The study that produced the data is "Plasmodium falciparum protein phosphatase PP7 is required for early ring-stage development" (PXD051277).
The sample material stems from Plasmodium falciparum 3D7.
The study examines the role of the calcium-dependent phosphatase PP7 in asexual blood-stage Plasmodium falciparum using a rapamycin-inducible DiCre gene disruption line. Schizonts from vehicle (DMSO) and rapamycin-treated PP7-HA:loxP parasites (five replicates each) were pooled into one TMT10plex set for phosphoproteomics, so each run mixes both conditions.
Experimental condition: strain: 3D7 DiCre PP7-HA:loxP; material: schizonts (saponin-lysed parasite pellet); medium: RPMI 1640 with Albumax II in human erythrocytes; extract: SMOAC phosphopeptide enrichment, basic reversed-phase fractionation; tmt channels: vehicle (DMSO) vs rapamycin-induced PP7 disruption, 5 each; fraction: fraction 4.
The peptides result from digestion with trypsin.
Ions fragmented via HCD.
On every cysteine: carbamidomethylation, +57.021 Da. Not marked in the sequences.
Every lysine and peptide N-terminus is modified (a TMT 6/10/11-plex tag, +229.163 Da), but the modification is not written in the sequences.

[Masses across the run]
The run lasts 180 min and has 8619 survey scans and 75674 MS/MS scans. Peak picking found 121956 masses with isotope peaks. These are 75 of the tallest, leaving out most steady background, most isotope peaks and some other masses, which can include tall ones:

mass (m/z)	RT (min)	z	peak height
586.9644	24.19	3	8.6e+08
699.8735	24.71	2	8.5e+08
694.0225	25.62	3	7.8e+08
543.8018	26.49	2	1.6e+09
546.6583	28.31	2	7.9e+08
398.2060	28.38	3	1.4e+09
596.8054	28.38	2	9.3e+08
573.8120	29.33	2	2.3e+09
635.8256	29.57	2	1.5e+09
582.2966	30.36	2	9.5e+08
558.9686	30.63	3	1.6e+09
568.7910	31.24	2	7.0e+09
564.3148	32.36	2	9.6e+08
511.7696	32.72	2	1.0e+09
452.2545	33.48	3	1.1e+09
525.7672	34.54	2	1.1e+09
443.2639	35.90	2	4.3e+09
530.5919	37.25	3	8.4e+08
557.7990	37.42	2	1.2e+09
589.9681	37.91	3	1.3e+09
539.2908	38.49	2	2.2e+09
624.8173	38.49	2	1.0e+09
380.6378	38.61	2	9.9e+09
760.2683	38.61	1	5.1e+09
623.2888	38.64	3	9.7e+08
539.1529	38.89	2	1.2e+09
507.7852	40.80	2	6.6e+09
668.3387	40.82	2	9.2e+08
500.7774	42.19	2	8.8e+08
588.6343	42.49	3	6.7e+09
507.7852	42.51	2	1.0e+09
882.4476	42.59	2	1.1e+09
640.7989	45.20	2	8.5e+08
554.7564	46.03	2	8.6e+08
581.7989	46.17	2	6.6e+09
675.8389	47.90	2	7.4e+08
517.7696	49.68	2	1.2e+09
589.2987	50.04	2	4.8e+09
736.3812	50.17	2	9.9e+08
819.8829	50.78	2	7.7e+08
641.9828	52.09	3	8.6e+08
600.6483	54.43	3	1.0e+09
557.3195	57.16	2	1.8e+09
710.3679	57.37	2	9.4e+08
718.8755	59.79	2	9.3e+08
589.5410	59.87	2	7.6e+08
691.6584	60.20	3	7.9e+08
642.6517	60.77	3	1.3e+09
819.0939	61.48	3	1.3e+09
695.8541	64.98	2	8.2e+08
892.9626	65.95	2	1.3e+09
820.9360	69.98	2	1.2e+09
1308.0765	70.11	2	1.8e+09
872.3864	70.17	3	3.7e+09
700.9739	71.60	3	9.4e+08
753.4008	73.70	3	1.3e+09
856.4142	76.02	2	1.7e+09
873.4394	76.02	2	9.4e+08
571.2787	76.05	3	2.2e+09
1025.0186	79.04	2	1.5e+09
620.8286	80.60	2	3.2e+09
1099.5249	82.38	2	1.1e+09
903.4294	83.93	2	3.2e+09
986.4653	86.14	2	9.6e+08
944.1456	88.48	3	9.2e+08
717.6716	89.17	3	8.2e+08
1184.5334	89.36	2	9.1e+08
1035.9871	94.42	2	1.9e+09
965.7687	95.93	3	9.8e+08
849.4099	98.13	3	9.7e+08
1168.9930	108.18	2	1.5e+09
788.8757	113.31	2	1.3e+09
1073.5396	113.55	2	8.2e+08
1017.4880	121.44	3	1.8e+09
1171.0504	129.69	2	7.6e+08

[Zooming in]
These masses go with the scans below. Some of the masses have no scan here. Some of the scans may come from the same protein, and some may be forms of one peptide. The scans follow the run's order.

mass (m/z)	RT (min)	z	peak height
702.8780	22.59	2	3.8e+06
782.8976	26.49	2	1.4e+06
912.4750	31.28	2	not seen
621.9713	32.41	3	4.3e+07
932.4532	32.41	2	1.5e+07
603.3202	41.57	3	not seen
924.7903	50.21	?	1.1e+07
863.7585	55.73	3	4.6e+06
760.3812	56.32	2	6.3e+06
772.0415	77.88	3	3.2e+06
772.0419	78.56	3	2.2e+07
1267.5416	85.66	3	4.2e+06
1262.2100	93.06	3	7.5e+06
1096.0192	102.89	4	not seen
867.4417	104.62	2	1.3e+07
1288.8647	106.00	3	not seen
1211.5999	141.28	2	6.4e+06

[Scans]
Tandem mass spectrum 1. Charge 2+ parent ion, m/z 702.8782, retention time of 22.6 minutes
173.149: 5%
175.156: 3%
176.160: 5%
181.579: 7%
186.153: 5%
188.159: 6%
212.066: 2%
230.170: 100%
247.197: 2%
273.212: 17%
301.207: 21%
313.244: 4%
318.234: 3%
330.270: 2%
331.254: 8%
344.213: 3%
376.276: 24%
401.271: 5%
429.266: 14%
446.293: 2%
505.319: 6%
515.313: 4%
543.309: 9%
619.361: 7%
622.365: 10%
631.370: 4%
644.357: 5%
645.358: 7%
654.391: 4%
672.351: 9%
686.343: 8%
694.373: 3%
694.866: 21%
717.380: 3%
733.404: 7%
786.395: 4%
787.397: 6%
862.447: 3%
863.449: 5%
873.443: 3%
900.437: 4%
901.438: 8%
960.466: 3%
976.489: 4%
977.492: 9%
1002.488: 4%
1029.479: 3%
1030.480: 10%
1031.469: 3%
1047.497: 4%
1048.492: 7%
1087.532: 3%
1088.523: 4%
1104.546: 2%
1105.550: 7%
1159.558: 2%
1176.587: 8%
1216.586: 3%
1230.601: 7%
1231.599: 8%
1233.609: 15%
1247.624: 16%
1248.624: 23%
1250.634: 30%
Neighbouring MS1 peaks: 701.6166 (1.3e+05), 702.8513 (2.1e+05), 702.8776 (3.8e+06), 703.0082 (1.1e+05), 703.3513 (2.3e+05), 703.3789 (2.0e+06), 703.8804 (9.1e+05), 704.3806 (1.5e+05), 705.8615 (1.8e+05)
Putative peptide: AQNENNEK (0.99)
Labelled peaks:
230.170	cleaved tag
273.212	a1
301.207	b1
376.276	y1
401.271	a2
429.266	b2
505.319	y2
515.313	a3
543.309	b3
619.361	y3
644.357	a4
672.351	b4
733.404	y4
786.395	b5
862.447	y5
900.437	b6
976.489	y6
1029.479	b7
1104.546	y7

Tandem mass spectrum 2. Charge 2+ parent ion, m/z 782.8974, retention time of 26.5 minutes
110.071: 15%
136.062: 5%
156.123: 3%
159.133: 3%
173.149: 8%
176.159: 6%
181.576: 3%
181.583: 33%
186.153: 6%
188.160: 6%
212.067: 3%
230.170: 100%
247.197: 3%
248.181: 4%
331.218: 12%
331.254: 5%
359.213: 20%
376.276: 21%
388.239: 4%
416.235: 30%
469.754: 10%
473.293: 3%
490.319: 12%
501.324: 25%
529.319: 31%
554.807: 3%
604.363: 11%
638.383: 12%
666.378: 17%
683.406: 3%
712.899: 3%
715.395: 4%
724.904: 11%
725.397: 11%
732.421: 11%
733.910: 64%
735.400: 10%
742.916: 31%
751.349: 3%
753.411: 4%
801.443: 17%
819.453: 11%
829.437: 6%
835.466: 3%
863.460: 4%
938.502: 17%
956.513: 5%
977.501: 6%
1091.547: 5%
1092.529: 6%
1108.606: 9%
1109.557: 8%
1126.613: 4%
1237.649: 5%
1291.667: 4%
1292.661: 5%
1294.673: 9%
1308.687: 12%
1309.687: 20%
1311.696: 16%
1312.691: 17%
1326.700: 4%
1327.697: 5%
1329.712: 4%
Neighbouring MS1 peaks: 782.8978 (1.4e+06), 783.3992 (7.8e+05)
Putative peptide: EGLHS[Phospho]QNNK (0.99)
Labelled peaks:
110.071	imm. H
230.170	cleaved tag
331.218	a1
359.213	b1
376.276	y1
388.239	a2
416.235	b2
469.754	y6-H3PO4++
473.293	y2-NH3
490.319	y2
501.324	a3
529.319	b3
554.807	y8-H3PO4++
604.363	y3
638.383	a4
666.378	b4
715.395	y4-NH3
732.421	y4
733.910	p-H3PO4++
735.400	b5-H3PO4
801.443	y5-H3PO4
863.460	b6-H3PO4
938.502	y6-H3PO4
977.501	b7-H3PO4
1091.547	b8-H3PO4
1108.606	y8-H3PO4

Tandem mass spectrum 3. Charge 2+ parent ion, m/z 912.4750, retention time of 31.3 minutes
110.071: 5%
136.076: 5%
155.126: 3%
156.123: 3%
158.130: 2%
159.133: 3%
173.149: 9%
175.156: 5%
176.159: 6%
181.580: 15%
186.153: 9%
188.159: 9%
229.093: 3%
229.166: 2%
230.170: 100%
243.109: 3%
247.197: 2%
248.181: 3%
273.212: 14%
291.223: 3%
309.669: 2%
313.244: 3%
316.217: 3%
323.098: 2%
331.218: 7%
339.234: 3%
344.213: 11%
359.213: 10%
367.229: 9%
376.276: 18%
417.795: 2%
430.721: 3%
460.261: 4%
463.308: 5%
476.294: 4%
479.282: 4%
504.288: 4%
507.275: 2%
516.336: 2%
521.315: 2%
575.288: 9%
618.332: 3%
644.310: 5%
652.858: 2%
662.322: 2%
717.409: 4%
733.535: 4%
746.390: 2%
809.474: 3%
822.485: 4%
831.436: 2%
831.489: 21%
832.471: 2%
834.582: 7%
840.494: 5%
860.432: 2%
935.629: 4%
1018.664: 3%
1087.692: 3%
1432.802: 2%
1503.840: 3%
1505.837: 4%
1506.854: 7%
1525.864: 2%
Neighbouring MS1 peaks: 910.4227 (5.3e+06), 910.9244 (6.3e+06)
Putative peptide: ETDS[Phospho]M[Oxidation]TTKK (0.80); ETDSM[Oxidation]T[Phospho]TKK (0.15)
Positional isomers that this scan does not fully resolve.
Labelled peaks (top candidate):
230.170	cleaved tag
331.218	a1
359.213	b1
376.276	y1
460.261	b2
575.288	b3
644.310	b4-H3PO4
733.535	y2
834.582	y3
935.629	y4
1018.664	y5-CH4SO

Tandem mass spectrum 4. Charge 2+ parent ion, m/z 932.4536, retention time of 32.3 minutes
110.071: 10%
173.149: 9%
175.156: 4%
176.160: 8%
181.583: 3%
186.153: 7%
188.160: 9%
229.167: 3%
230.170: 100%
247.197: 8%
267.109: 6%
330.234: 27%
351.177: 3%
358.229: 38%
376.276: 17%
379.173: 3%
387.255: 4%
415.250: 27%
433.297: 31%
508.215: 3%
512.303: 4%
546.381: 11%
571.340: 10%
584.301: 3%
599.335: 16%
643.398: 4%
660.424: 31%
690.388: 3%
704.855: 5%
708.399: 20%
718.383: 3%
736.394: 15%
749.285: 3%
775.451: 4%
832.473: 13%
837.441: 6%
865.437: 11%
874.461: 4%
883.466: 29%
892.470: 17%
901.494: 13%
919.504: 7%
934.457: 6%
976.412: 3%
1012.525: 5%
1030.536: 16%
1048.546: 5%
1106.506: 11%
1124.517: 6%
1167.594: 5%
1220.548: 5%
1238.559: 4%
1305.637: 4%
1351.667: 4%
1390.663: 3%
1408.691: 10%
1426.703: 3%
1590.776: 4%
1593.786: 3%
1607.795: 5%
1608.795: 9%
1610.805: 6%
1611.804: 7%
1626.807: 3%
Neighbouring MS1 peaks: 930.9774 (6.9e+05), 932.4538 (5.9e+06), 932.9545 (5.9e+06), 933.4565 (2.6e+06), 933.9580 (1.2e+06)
Putative peptide: QGPSHES[Phospho]GDNLGK (0.99)
Labelled peaks:
110.071	imm. H
230.170	cleaved tag
267.109	int. HE
330.234	a1
358.229	b1
376.276	y1
379.173	int. GPSH
387.255	a2
415.250	b2
433.297	y2
512.303	b3
546.381	y3
571.340	a4
584.301	y9-H3PO4++
599.335	b4
643.398	y4-NH3
660.424	y4
704.855	y12-H3PO4++
708.399	a5
718.383	b5-H2O
736.394	b5
775.451	y5
832.473	y6
837.441	a6
865.437	b6
883.466	p-H3PO4++
901.494	y7-H3PO4
934.457	b7-H3PO4
1030.536	y8-H3PO4
1106.506	b9-H3PO4
1167.594	y9-H3PO4
1220.548	b10-H3PO4
1390.663	b12-H3PO4
1408.691	y12-H3PO4

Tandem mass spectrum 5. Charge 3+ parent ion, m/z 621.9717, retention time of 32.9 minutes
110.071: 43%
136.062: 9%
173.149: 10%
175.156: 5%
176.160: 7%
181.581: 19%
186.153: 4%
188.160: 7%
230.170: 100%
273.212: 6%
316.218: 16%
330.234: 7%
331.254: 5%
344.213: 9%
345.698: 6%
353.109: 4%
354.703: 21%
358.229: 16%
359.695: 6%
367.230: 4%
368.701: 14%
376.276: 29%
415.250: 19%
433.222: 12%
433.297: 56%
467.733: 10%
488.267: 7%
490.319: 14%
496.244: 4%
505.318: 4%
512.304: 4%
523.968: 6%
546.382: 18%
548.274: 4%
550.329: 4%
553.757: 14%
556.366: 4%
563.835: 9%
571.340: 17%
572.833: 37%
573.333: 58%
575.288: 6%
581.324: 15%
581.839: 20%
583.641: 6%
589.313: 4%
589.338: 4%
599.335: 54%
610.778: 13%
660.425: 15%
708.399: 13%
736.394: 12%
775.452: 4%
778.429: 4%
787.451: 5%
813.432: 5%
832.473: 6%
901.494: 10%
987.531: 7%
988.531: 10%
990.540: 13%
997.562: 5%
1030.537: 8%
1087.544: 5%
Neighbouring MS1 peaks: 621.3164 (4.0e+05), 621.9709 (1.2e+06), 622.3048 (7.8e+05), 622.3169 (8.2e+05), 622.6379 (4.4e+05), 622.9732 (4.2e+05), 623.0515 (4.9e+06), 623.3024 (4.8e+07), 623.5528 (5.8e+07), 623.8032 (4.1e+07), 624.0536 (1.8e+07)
The same neutral mass as scan 4, in a different charge state. Recurring here: that scan's b4, b5, y1, y2, y3, y4, y5 and y6.
Putative peptide: QGPSHES[Phospho]GDNLGK (0.99)
Labelled peaks:
110.071	imm. H
230.170	cleaved tag
330.234	a1
358.229	b1
359.695	b5-H2O++
368.701	b5++
376.276	y1
415.250	b2
433.222	b6++
433.297	y2
467.733	b7-H3PO4++
496.244	b8-H3PO4++
512.304	b3
546.382	y3
553.757	b9-H3PO4++
571.340	a4
581.324	b4-H2O
589.313	p-H3PO4+++
599.335	b4
610.778	b10-H3PO4++
660.425	y4
708.399	a5
736.394	b5
775.452	y5
832.473	y6
901.494	y7-H3PO4
1030.537	y8-H3PO4

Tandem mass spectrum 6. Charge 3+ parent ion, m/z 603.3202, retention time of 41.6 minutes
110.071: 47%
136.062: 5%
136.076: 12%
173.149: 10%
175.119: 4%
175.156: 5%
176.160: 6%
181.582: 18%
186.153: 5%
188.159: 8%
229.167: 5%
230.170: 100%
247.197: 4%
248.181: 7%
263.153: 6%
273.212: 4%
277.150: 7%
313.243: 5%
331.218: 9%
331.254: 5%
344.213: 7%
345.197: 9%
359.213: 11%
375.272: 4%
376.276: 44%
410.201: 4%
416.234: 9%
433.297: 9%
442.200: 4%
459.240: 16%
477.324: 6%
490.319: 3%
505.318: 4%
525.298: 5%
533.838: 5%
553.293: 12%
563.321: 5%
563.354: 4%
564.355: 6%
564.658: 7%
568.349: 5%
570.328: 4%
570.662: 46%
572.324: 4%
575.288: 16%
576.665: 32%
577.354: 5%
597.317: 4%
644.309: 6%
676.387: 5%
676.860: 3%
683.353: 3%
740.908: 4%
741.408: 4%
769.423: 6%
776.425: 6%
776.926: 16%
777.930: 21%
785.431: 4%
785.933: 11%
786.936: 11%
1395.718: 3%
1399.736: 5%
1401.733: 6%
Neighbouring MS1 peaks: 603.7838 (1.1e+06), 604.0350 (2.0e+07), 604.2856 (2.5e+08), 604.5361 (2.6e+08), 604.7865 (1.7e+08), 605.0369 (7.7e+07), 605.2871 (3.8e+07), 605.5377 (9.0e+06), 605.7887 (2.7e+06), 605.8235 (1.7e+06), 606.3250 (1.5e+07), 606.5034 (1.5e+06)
Putative peptide: ETDS[Phospho]MTTKK (0.85); ETDSMT[Phospho]TKK (0.10)
Positional isomers that this scan does not fully resolve.
Labelled peaks (top candidate):
230.170	cleaved tag
331.218	a1
359.213	b1
376.276	y1
533.838	y5++
568.349	y6-H3PO4++
570.662	p-H3PO4+++
575.288	b3
597.317	p-H2O+++
644.309	b4-H3PO4
676.387	y8-H3PO4++

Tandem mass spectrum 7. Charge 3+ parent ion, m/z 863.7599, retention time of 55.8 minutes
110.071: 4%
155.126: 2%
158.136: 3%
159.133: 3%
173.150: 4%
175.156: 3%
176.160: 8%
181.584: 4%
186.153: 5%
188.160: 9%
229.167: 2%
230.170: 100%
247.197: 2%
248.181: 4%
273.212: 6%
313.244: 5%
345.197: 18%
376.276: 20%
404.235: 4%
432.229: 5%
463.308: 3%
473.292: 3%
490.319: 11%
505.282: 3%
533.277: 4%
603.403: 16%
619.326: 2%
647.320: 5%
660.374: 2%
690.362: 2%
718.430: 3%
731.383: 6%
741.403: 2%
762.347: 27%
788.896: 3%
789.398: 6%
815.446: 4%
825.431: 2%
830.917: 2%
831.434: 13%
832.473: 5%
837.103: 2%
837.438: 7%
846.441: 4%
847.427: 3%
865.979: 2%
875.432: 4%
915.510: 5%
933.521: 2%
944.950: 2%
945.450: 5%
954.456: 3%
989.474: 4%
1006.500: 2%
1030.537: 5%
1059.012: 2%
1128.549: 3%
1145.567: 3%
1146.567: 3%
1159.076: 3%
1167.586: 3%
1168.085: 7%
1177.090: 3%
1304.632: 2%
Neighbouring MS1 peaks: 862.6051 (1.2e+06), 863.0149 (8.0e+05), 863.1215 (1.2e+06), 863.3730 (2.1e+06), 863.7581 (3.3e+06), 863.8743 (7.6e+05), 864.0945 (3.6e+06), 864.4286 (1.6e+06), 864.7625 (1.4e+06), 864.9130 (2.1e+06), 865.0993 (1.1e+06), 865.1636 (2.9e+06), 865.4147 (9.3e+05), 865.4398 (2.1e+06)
Putative peptide: DSTNDLNKDDT[Phospho]NDLNK (0.99)
Labelled peaks:
230.170	cleaved tag
345.197	b1
376.276	y1
404.235	a2
432.229	b2
473.292	y2-NH3
490.319	y2
505.282	a3
533.277	b3
603.403	y3
619.326	a4
647.320	b4
718.430	y4
731.383	b9++
762.347	b5
788.896	b10++
789.398	b10++ isotope
815.446	y5-NH3
832.473	y5
875.432	b6
915.510	y6-H3PO4
944.950	b13-H3PO4++
945.450	b13-H3PO4++ isotope
989.474	b7
1030.537	y7-H3PO4
1145.567	y8-H3PO4
1146.567	y8-H3PO4 isotope

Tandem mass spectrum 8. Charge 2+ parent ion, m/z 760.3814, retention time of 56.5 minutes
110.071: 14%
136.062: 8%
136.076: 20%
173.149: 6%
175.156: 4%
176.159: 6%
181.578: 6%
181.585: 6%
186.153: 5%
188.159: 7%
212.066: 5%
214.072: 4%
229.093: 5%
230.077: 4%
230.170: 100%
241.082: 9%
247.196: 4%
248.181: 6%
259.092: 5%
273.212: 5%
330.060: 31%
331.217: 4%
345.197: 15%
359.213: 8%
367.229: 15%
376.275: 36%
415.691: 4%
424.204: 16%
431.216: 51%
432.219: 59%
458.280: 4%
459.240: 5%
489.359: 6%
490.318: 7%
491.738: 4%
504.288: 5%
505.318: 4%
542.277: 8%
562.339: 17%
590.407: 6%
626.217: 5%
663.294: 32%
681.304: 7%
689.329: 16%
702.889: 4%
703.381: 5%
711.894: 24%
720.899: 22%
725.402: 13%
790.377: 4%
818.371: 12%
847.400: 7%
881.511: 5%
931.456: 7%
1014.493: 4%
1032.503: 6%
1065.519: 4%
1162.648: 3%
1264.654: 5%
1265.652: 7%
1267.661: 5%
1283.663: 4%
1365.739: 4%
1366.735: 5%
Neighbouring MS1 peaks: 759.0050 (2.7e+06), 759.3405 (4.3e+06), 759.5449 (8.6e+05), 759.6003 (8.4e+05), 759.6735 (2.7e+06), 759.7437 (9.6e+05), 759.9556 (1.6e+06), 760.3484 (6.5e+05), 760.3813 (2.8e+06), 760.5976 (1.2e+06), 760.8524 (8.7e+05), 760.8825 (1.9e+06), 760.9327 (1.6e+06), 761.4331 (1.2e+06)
Putative peptide: DNT[Phospho]YNLNK (0.75); DNTY[Phospho]NLNK (0.15)
Positional isomers that this scan does not fully resolve.
Labelled peaks (top candidate):
136.076	imm. Y
230.170	cleaved tag
345.197	b1
376.275	y1
459.240	b2
490.318	y2
542.277	b3-H3PO4

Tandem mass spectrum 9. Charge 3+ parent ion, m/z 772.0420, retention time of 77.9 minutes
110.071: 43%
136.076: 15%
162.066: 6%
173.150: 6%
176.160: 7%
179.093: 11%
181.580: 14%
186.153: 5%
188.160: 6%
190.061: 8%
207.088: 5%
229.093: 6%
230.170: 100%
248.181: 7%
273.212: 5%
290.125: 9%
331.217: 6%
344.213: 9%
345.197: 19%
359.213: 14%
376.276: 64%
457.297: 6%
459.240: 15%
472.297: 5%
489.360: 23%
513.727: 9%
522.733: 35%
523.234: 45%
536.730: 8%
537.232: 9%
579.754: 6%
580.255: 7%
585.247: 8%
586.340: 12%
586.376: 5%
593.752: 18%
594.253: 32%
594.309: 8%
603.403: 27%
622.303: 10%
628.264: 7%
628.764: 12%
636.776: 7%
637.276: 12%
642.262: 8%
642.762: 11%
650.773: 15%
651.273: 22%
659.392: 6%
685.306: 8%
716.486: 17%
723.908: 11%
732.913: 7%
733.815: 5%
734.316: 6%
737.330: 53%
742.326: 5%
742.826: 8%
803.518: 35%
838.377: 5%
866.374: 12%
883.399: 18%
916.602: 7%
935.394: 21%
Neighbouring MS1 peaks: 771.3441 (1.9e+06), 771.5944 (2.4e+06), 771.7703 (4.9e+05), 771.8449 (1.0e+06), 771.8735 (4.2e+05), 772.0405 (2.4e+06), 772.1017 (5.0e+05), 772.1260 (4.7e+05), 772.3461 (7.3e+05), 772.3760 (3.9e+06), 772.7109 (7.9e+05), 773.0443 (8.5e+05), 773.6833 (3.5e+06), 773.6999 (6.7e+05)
Putative peptide: DNYDES[Phospho]HNNISLNLK (0.99)
Labelled peaks:
110.071	imm. H
136.076	imm. Y
229.093	int. NN
230.170	cleaved tag
345.197	b1
376.276	y1
459.240	b2
489.360	y2
536.730	b7-H3PO4++
537.232	b7-H3PO4++ isotope
586.376	y3-NH3
593.752	b8-H3PO4++
594.309	a3
603.403	y3
622.303	b3
650.773	b9-H3PO4++
651.273	b9-H3PO4++ isotope
716.486	y4
737.330	b4
803.518	y5
838.377	a5
866.374	b5
916.602	y6
935.394	b6-H3PO4

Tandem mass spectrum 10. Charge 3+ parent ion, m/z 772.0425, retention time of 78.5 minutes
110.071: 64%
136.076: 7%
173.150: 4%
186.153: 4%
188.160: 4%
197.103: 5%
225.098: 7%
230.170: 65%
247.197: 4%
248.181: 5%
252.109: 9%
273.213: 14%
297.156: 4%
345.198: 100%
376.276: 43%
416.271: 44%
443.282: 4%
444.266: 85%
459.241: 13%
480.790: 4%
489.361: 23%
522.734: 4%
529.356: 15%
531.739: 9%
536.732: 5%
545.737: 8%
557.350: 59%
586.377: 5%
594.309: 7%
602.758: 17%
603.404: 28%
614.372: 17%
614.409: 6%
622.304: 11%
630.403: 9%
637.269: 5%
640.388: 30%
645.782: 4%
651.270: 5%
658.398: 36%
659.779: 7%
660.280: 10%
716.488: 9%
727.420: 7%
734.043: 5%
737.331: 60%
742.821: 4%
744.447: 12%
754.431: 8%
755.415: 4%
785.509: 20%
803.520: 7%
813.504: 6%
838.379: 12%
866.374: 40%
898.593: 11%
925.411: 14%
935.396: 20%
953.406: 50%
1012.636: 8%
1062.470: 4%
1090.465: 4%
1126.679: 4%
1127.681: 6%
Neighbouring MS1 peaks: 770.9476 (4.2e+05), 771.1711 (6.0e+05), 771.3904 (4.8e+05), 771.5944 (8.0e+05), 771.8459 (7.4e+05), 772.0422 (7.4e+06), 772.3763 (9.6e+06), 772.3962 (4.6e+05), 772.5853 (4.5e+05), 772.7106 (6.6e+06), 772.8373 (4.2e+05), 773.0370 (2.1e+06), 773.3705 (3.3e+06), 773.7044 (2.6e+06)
Same precursor as scan 9. A modification may sit on another residue here, which would move the fragments between the two sites. Shared peaks include that scan's b2, b3, b4, b5, y1, y2, y3 and y4.
Putative peptide: DNYDESHNNIS[Phospho]LNLK (0.99)
Labelled peaks:
110.071	imm. H
136.076	imm. Y
197.103	int. SH-CO
225.098	int. SH
230.170	cleaved tag
252.109	int. HN
345.198	b1
376.276	y1
459.241	b2
489.361	y2
536.732	b7-H2O++
545.737	b7++
586.377	y3-NH3
594.309	a3
602.758	b8++
603.404	y3
622.304	b3
651.270	b9-NH3++
659.779	b9++
660.280	b9++ isotope
716.488	y4
737.331	b4
785.509	y5-H3PO4
838.379	a5
866.374	b5
898.593	y6-H3PO4
925.411	a6
935.396	b6-H2O
953.406	b6
1012.636	y7-H3PO4
1062.470	a7
1090.465	b7
1126.679	y8-H3PO4

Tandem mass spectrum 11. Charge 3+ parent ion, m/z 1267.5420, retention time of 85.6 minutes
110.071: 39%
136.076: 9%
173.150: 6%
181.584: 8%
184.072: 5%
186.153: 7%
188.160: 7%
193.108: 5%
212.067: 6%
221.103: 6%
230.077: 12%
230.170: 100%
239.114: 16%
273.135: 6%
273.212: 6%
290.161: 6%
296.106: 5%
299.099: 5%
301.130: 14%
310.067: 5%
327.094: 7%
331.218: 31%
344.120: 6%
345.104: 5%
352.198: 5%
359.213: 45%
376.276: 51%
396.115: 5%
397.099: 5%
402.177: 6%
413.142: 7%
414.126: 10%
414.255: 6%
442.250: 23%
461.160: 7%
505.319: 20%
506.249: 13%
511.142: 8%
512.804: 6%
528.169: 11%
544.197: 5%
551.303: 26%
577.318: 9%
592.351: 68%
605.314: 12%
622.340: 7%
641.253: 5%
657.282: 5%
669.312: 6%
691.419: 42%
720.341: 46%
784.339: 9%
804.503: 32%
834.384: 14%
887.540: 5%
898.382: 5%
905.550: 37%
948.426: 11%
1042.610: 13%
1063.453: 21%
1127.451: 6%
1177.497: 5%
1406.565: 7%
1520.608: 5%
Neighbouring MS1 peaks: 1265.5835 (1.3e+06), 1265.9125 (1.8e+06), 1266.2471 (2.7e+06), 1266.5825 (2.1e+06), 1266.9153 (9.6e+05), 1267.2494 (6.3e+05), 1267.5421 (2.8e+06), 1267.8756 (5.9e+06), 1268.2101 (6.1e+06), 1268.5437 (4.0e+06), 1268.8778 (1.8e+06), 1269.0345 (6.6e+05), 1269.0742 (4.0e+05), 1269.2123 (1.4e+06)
Putative peptide: EM[Oxidation]YDNNDNNDNINSNDDICY[Phospho]HTLVSEK (0.60); EM[Oxidation]YDNNDNNDNINS[Phospho]NDDICYHTLVSEK (0.35)
Positional isomers that this scan does not fully resolve.
Labelled peaks (top candidate):
110.071	imm. H
136.076	imm. Y
221.103	int. HT-H2O
230.077	int. DN
230.170	cleaved tag
239.114	int. HT
331.218	a1
344.120	int. DNN
345.104	int. NDD
352.198	int. HTL
359.213	b1
376.276	y1
442.250	b2-CH4SO
505.319	y2
506.249	b2
512.804	y7-H2O++
592.351	y3
605.314	b3-CH4SO
669.312	b3
691.419	y4
720.341	b4-CH4SO
784.339	b4
804.503	y5
834.384	b5-CH4SO
887.540	y6-H2O
898.382	b5
905.550	y6
948.426	b6-CH4SO
1042.610	y7
1063.453	b7-CH4SO
1127.451	b7
1177.497	b8-CH4SO
1406.565	b10-CH4SO
1520.608	b11-CH4SO

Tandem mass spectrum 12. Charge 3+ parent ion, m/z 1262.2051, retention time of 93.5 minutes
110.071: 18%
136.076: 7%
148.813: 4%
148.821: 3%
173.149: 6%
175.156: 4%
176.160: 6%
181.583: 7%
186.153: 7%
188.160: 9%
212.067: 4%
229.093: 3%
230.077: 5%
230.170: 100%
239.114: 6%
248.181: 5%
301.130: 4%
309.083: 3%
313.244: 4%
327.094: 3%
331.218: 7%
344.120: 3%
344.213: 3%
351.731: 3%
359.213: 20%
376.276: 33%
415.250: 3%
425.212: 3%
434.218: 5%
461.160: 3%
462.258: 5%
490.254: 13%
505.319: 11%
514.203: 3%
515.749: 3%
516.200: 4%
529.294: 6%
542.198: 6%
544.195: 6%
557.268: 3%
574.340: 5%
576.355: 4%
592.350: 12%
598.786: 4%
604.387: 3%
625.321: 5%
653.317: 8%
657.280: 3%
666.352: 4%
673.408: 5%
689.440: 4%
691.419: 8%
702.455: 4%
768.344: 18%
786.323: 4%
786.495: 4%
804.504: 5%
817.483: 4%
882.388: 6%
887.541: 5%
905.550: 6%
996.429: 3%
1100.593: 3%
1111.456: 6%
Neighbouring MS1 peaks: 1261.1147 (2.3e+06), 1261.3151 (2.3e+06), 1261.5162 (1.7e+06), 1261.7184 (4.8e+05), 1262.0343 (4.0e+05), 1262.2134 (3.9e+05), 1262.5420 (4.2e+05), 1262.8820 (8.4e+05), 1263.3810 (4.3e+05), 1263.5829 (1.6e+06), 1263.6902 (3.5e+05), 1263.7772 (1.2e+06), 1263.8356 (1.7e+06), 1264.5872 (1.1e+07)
Putative peptide: EMYDNNDNNDNINSNDDICY[Phospho]HTLVSEK (0.50); EMYDNNDNNDNINS[Phospho]NDDICYHTLVSEK (0.35); EMYDNNDNNDNINSNDDICYHT[Phospho]LVSEK (0.10)
Positional isomers that this scan does not fully resolve.
Labelled peaks (top candidate):
110.071	imm. H
136.076	imm. Y
229.093	int. NN
230.077	int. DN
230.170	cleaved tag
239.114	int. HT
331.218	a1
344.120	int. DNN
359.213	b1
376.276	y1
462.258	a2
490.254	b2
505.319	y2
574.340	y3-H2O
592.350	y3
625.321	a3
653.317	b3
673.408	y4-H2O
691.419	y4
768.344	b4
786.495	y5-H2O
804.504	y5
882.388	b5
887.541	y6-H2O
905.550	y6
996.429	b6
1111.456	b7

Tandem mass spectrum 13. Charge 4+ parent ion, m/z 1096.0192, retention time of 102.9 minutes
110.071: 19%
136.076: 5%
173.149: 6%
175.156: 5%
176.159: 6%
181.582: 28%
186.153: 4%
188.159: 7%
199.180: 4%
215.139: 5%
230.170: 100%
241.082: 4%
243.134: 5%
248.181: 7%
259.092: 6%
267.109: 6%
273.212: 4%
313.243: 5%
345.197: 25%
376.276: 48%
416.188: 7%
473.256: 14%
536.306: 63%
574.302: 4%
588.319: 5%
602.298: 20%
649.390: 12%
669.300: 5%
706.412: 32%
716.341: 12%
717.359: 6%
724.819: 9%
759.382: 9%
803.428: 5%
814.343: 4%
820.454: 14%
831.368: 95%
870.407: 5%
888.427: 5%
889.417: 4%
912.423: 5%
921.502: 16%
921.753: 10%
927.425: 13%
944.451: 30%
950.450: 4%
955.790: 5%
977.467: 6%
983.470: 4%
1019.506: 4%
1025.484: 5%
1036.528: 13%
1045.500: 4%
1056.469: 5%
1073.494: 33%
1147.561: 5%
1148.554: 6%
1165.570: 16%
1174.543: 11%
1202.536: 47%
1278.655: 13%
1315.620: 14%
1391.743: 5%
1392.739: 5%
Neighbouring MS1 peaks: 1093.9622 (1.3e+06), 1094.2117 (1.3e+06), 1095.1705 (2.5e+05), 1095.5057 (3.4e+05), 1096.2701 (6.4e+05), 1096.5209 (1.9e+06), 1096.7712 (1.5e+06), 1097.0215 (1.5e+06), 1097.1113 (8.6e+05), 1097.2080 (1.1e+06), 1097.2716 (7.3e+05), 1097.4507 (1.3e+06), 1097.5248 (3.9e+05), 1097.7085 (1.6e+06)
Putative peptide: DQENDLEEIQS[Phospho]NEHEKDNGNIIIEDTNGLCK (0.99)
Labelled peaks:
110.071	imm. H
215.139	int. LE-CO
230.170	cleaved tag
241.082	int. EE-H2O
243.134	int. LE
259.092	int. EE
267.109	int. EH
345.197	b1
376.276	y1
473.256	b2
536.306	y2
574.302	a3
602.298	b3
649.390	y3
706.412	y4
716.341	b4
803.428	y5-NH3
814.343	b5-NH3
820.454	y5
831.368	b5
921.502	y6
927.425	b6-NH3
944.451	b6
1019.506	y7-NH3
1036.528	y7
1045.500	a7
1056.469	b7-NH3
1073.494	b7
1147.561	y8-H2O
1148.554	y8-NH3
1165.570	y8
1174.543	a8
1202.536	b8
1278.655	y9
1315.620	b9
1391.743	y10
1392.739	y10 isotope

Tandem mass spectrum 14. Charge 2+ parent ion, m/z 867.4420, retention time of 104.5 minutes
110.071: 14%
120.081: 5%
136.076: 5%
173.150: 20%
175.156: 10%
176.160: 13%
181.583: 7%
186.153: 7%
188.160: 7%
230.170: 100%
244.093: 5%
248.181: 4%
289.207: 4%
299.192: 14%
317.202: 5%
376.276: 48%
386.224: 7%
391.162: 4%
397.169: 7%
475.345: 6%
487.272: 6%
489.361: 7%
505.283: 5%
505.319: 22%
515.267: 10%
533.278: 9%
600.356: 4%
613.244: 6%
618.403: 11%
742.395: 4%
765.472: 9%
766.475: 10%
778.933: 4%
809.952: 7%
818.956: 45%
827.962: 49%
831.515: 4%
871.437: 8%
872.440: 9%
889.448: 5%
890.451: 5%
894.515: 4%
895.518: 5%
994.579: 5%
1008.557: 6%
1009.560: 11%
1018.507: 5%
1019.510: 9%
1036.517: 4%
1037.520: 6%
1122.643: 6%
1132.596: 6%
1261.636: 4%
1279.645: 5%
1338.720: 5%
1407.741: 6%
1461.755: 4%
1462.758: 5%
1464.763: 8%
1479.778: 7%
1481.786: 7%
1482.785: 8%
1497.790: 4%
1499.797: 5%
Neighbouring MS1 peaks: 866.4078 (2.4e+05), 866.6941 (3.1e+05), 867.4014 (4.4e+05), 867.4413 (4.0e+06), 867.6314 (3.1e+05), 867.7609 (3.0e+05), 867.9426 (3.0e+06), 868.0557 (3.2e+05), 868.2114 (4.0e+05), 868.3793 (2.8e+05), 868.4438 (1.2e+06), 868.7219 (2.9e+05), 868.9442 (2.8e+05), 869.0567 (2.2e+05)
Putative peptide: S[Phospho]SEINEFIEK (0.90); SS[Phospho]EINEFIEK (0.10)
Positional isomers that this scan does not fully resolve.
Labelled peaks (top candidate):
120.081	imm. F
230.170	cleaved tag
376.276	y1
386.224	b2-H3PO4
391.162	int. NEF
397.169	b1
505.319	y2
515.267	b3-H3PO4
613.244	b3
618.403	y3
742.395	b5-H3PO4
765.472	y4
871.437	b6-H3PO4
894.515	y5
895.518	y5 isotope
1008.557	y6
1018.507	b7-H3PO4

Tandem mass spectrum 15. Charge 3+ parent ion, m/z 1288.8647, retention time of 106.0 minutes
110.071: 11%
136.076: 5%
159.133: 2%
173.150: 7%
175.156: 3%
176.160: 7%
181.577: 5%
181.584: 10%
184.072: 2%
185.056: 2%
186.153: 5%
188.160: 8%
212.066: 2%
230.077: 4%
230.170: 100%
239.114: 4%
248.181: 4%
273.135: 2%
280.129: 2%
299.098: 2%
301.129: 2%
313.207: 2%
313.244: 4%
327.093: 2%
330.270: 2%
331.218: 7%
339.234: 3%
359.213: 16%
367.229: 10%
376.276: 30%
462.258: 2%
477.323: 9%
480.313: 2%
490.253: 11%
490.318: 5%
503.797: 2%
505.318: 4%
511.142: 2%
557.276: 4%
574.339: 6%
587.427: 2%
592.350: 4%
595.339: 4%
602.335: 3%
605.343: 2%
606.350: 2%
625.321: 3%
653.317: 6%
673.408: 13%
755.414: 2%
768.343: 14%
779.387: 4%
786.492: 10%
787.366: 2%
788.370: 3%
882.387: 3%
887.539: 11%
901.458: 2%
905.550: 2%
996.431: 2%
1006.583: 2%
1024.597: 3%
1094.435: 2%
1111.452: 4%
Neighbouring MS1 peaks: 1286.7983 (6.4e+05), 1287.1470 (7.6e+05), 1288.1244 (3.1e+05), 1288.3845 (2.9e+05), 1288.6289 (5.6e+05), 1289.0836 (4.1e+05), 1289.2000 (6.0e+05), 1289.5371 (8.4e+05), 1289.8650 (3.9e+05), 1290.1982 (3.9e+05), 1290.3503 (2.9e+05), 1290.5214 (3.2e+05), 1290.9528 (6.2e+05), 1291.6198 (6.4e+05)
Putative peptide: EMYDNNDNNDNINSNDDICY[Phospho]HTLVS[Phospho]EK (0.55); EMYDNNDNNDNINS[Phospho]NDDICYHTLVS[Phospho]EK (0.40)
Positional isomers that this scan does not fully resolve.
Labelled peaks (top candidate):
110.071	imm. H
136.076	imm. Y
230.170	cleaved tag
331.218	a1
359.213	b1
376.276	y1
462.258	a2
490.253	b2
505.318	y2
574.339	y3-H3PO4
625.321	a3
653.317	b3
673.408	y4-H3PO4
768.343	b4
786.492	y5-H3PO4
882.387	b5
887.539	y6-H3PO4
996.431	b6
1024.597	y7-H3PO4
1094.435	b7-NH3
1111.452	b7

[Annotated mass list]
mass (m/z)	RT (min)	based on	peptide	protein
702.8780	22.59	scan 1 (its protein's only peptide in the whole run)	AQNENNEK	Serine/threonine protein phosphatase UIS2, putative (Q8IKJ1) (rests on one peptide)
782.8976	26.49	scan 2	EGLHS[Phospho]QNNK	Trs120/TRAPPC9 first Ig-like domain-containing protein (Q8IBQ3)
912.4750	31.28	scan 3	ETDS[Phospho]M[Oxidation]TTKK (site uncertain)	Trs120/TRAPPC9 first Ig-like domain-containing protein (Q8IBQ3)
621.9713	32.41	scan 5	QGPSHES[Phospho]GDNLGK	Uncharacterized protein (O77363)
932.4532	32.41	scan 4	QGPSHES[Phospho]GDNLGK	Uncharacterized protein (O77363)
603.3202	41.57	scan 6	ETDS[Phospho]MTTKK (site uncertain)	Trs120/TRAPPC9 first Ig-like domain-containing protein (Q8IBQ3)
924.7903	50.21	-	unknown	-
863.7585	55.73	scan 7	DSTNDLNKDDT[Phospho]NDLNK	Uncharacterized protein (O77363)
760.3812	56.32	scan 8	DNT[Phospho]YNLNK (site uncertain)	Uncharacterized protein (O77363)
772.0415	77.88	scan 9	DNYDES[Phospho]HNNISLNLK	Trs120/TRAPPC9 first Ig-like domain-containing protein (Q8IBQ3)
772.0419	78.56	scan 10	DNYDESHNNIS[Phospho]LNLK	Trs120/TRAPPC9 first Ig-like domain-containing protein (Q8IBQ3)
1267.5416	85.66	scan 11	EM[Oxidation]YDNNDNNDNINSNDDICY[Phospho]HTLVSEK (site uncertain)	Trs120/TRAPPC9 first Ig-like domain-containing protein (Q8IBQ3)
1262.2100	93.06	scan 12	EMYDNNDNNDNINSNDDICY[Phospho]HTLVSEK (site uncertain)	Trs120/TRAPPC9 first Ig-like domain-containing protein (Q8IBQ3)
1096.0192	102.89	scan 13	DQENDLEEIQS[Phospho]NEHEKDNGNIIIEDTNGLCK	Uncharacterized protein (O77363)
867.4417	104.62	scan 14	S[Phospho]SEINEFIEK (site uncertain)	Trs120/TRAPPC9 first Ig-like domain-containing protein (Q8IBQ3)
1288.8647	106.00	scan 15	EMYDNNDNNDNINSNDDICY[Phospho]HTLVS[Phospho]EK (site uncertain)	Trs120/TRAPPC9 first Ig-like domain-containing protein (Q8IBQ3)
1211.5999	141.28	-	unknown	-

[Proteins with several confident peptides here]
- Scans 2, 3, 6, 9, 10, 11, 12, 14 and 15: 5 peptides of Trs120/TRAPPC9 first Ig-like domain-containing protein (PF3D7_0719900, Q8IBQ3). These scans cover residues 2433-2459, 2495-2503, 2922-2930 and 3201-3225 of its 3401 residues.
- Scans 4, 5, 7, 8 and 13: 4 peptides of Uncharacterized protein (PF3D7_0313000, O77363). These scans cover residues 16-62, 103-110 and 334-346 of its 346 residues.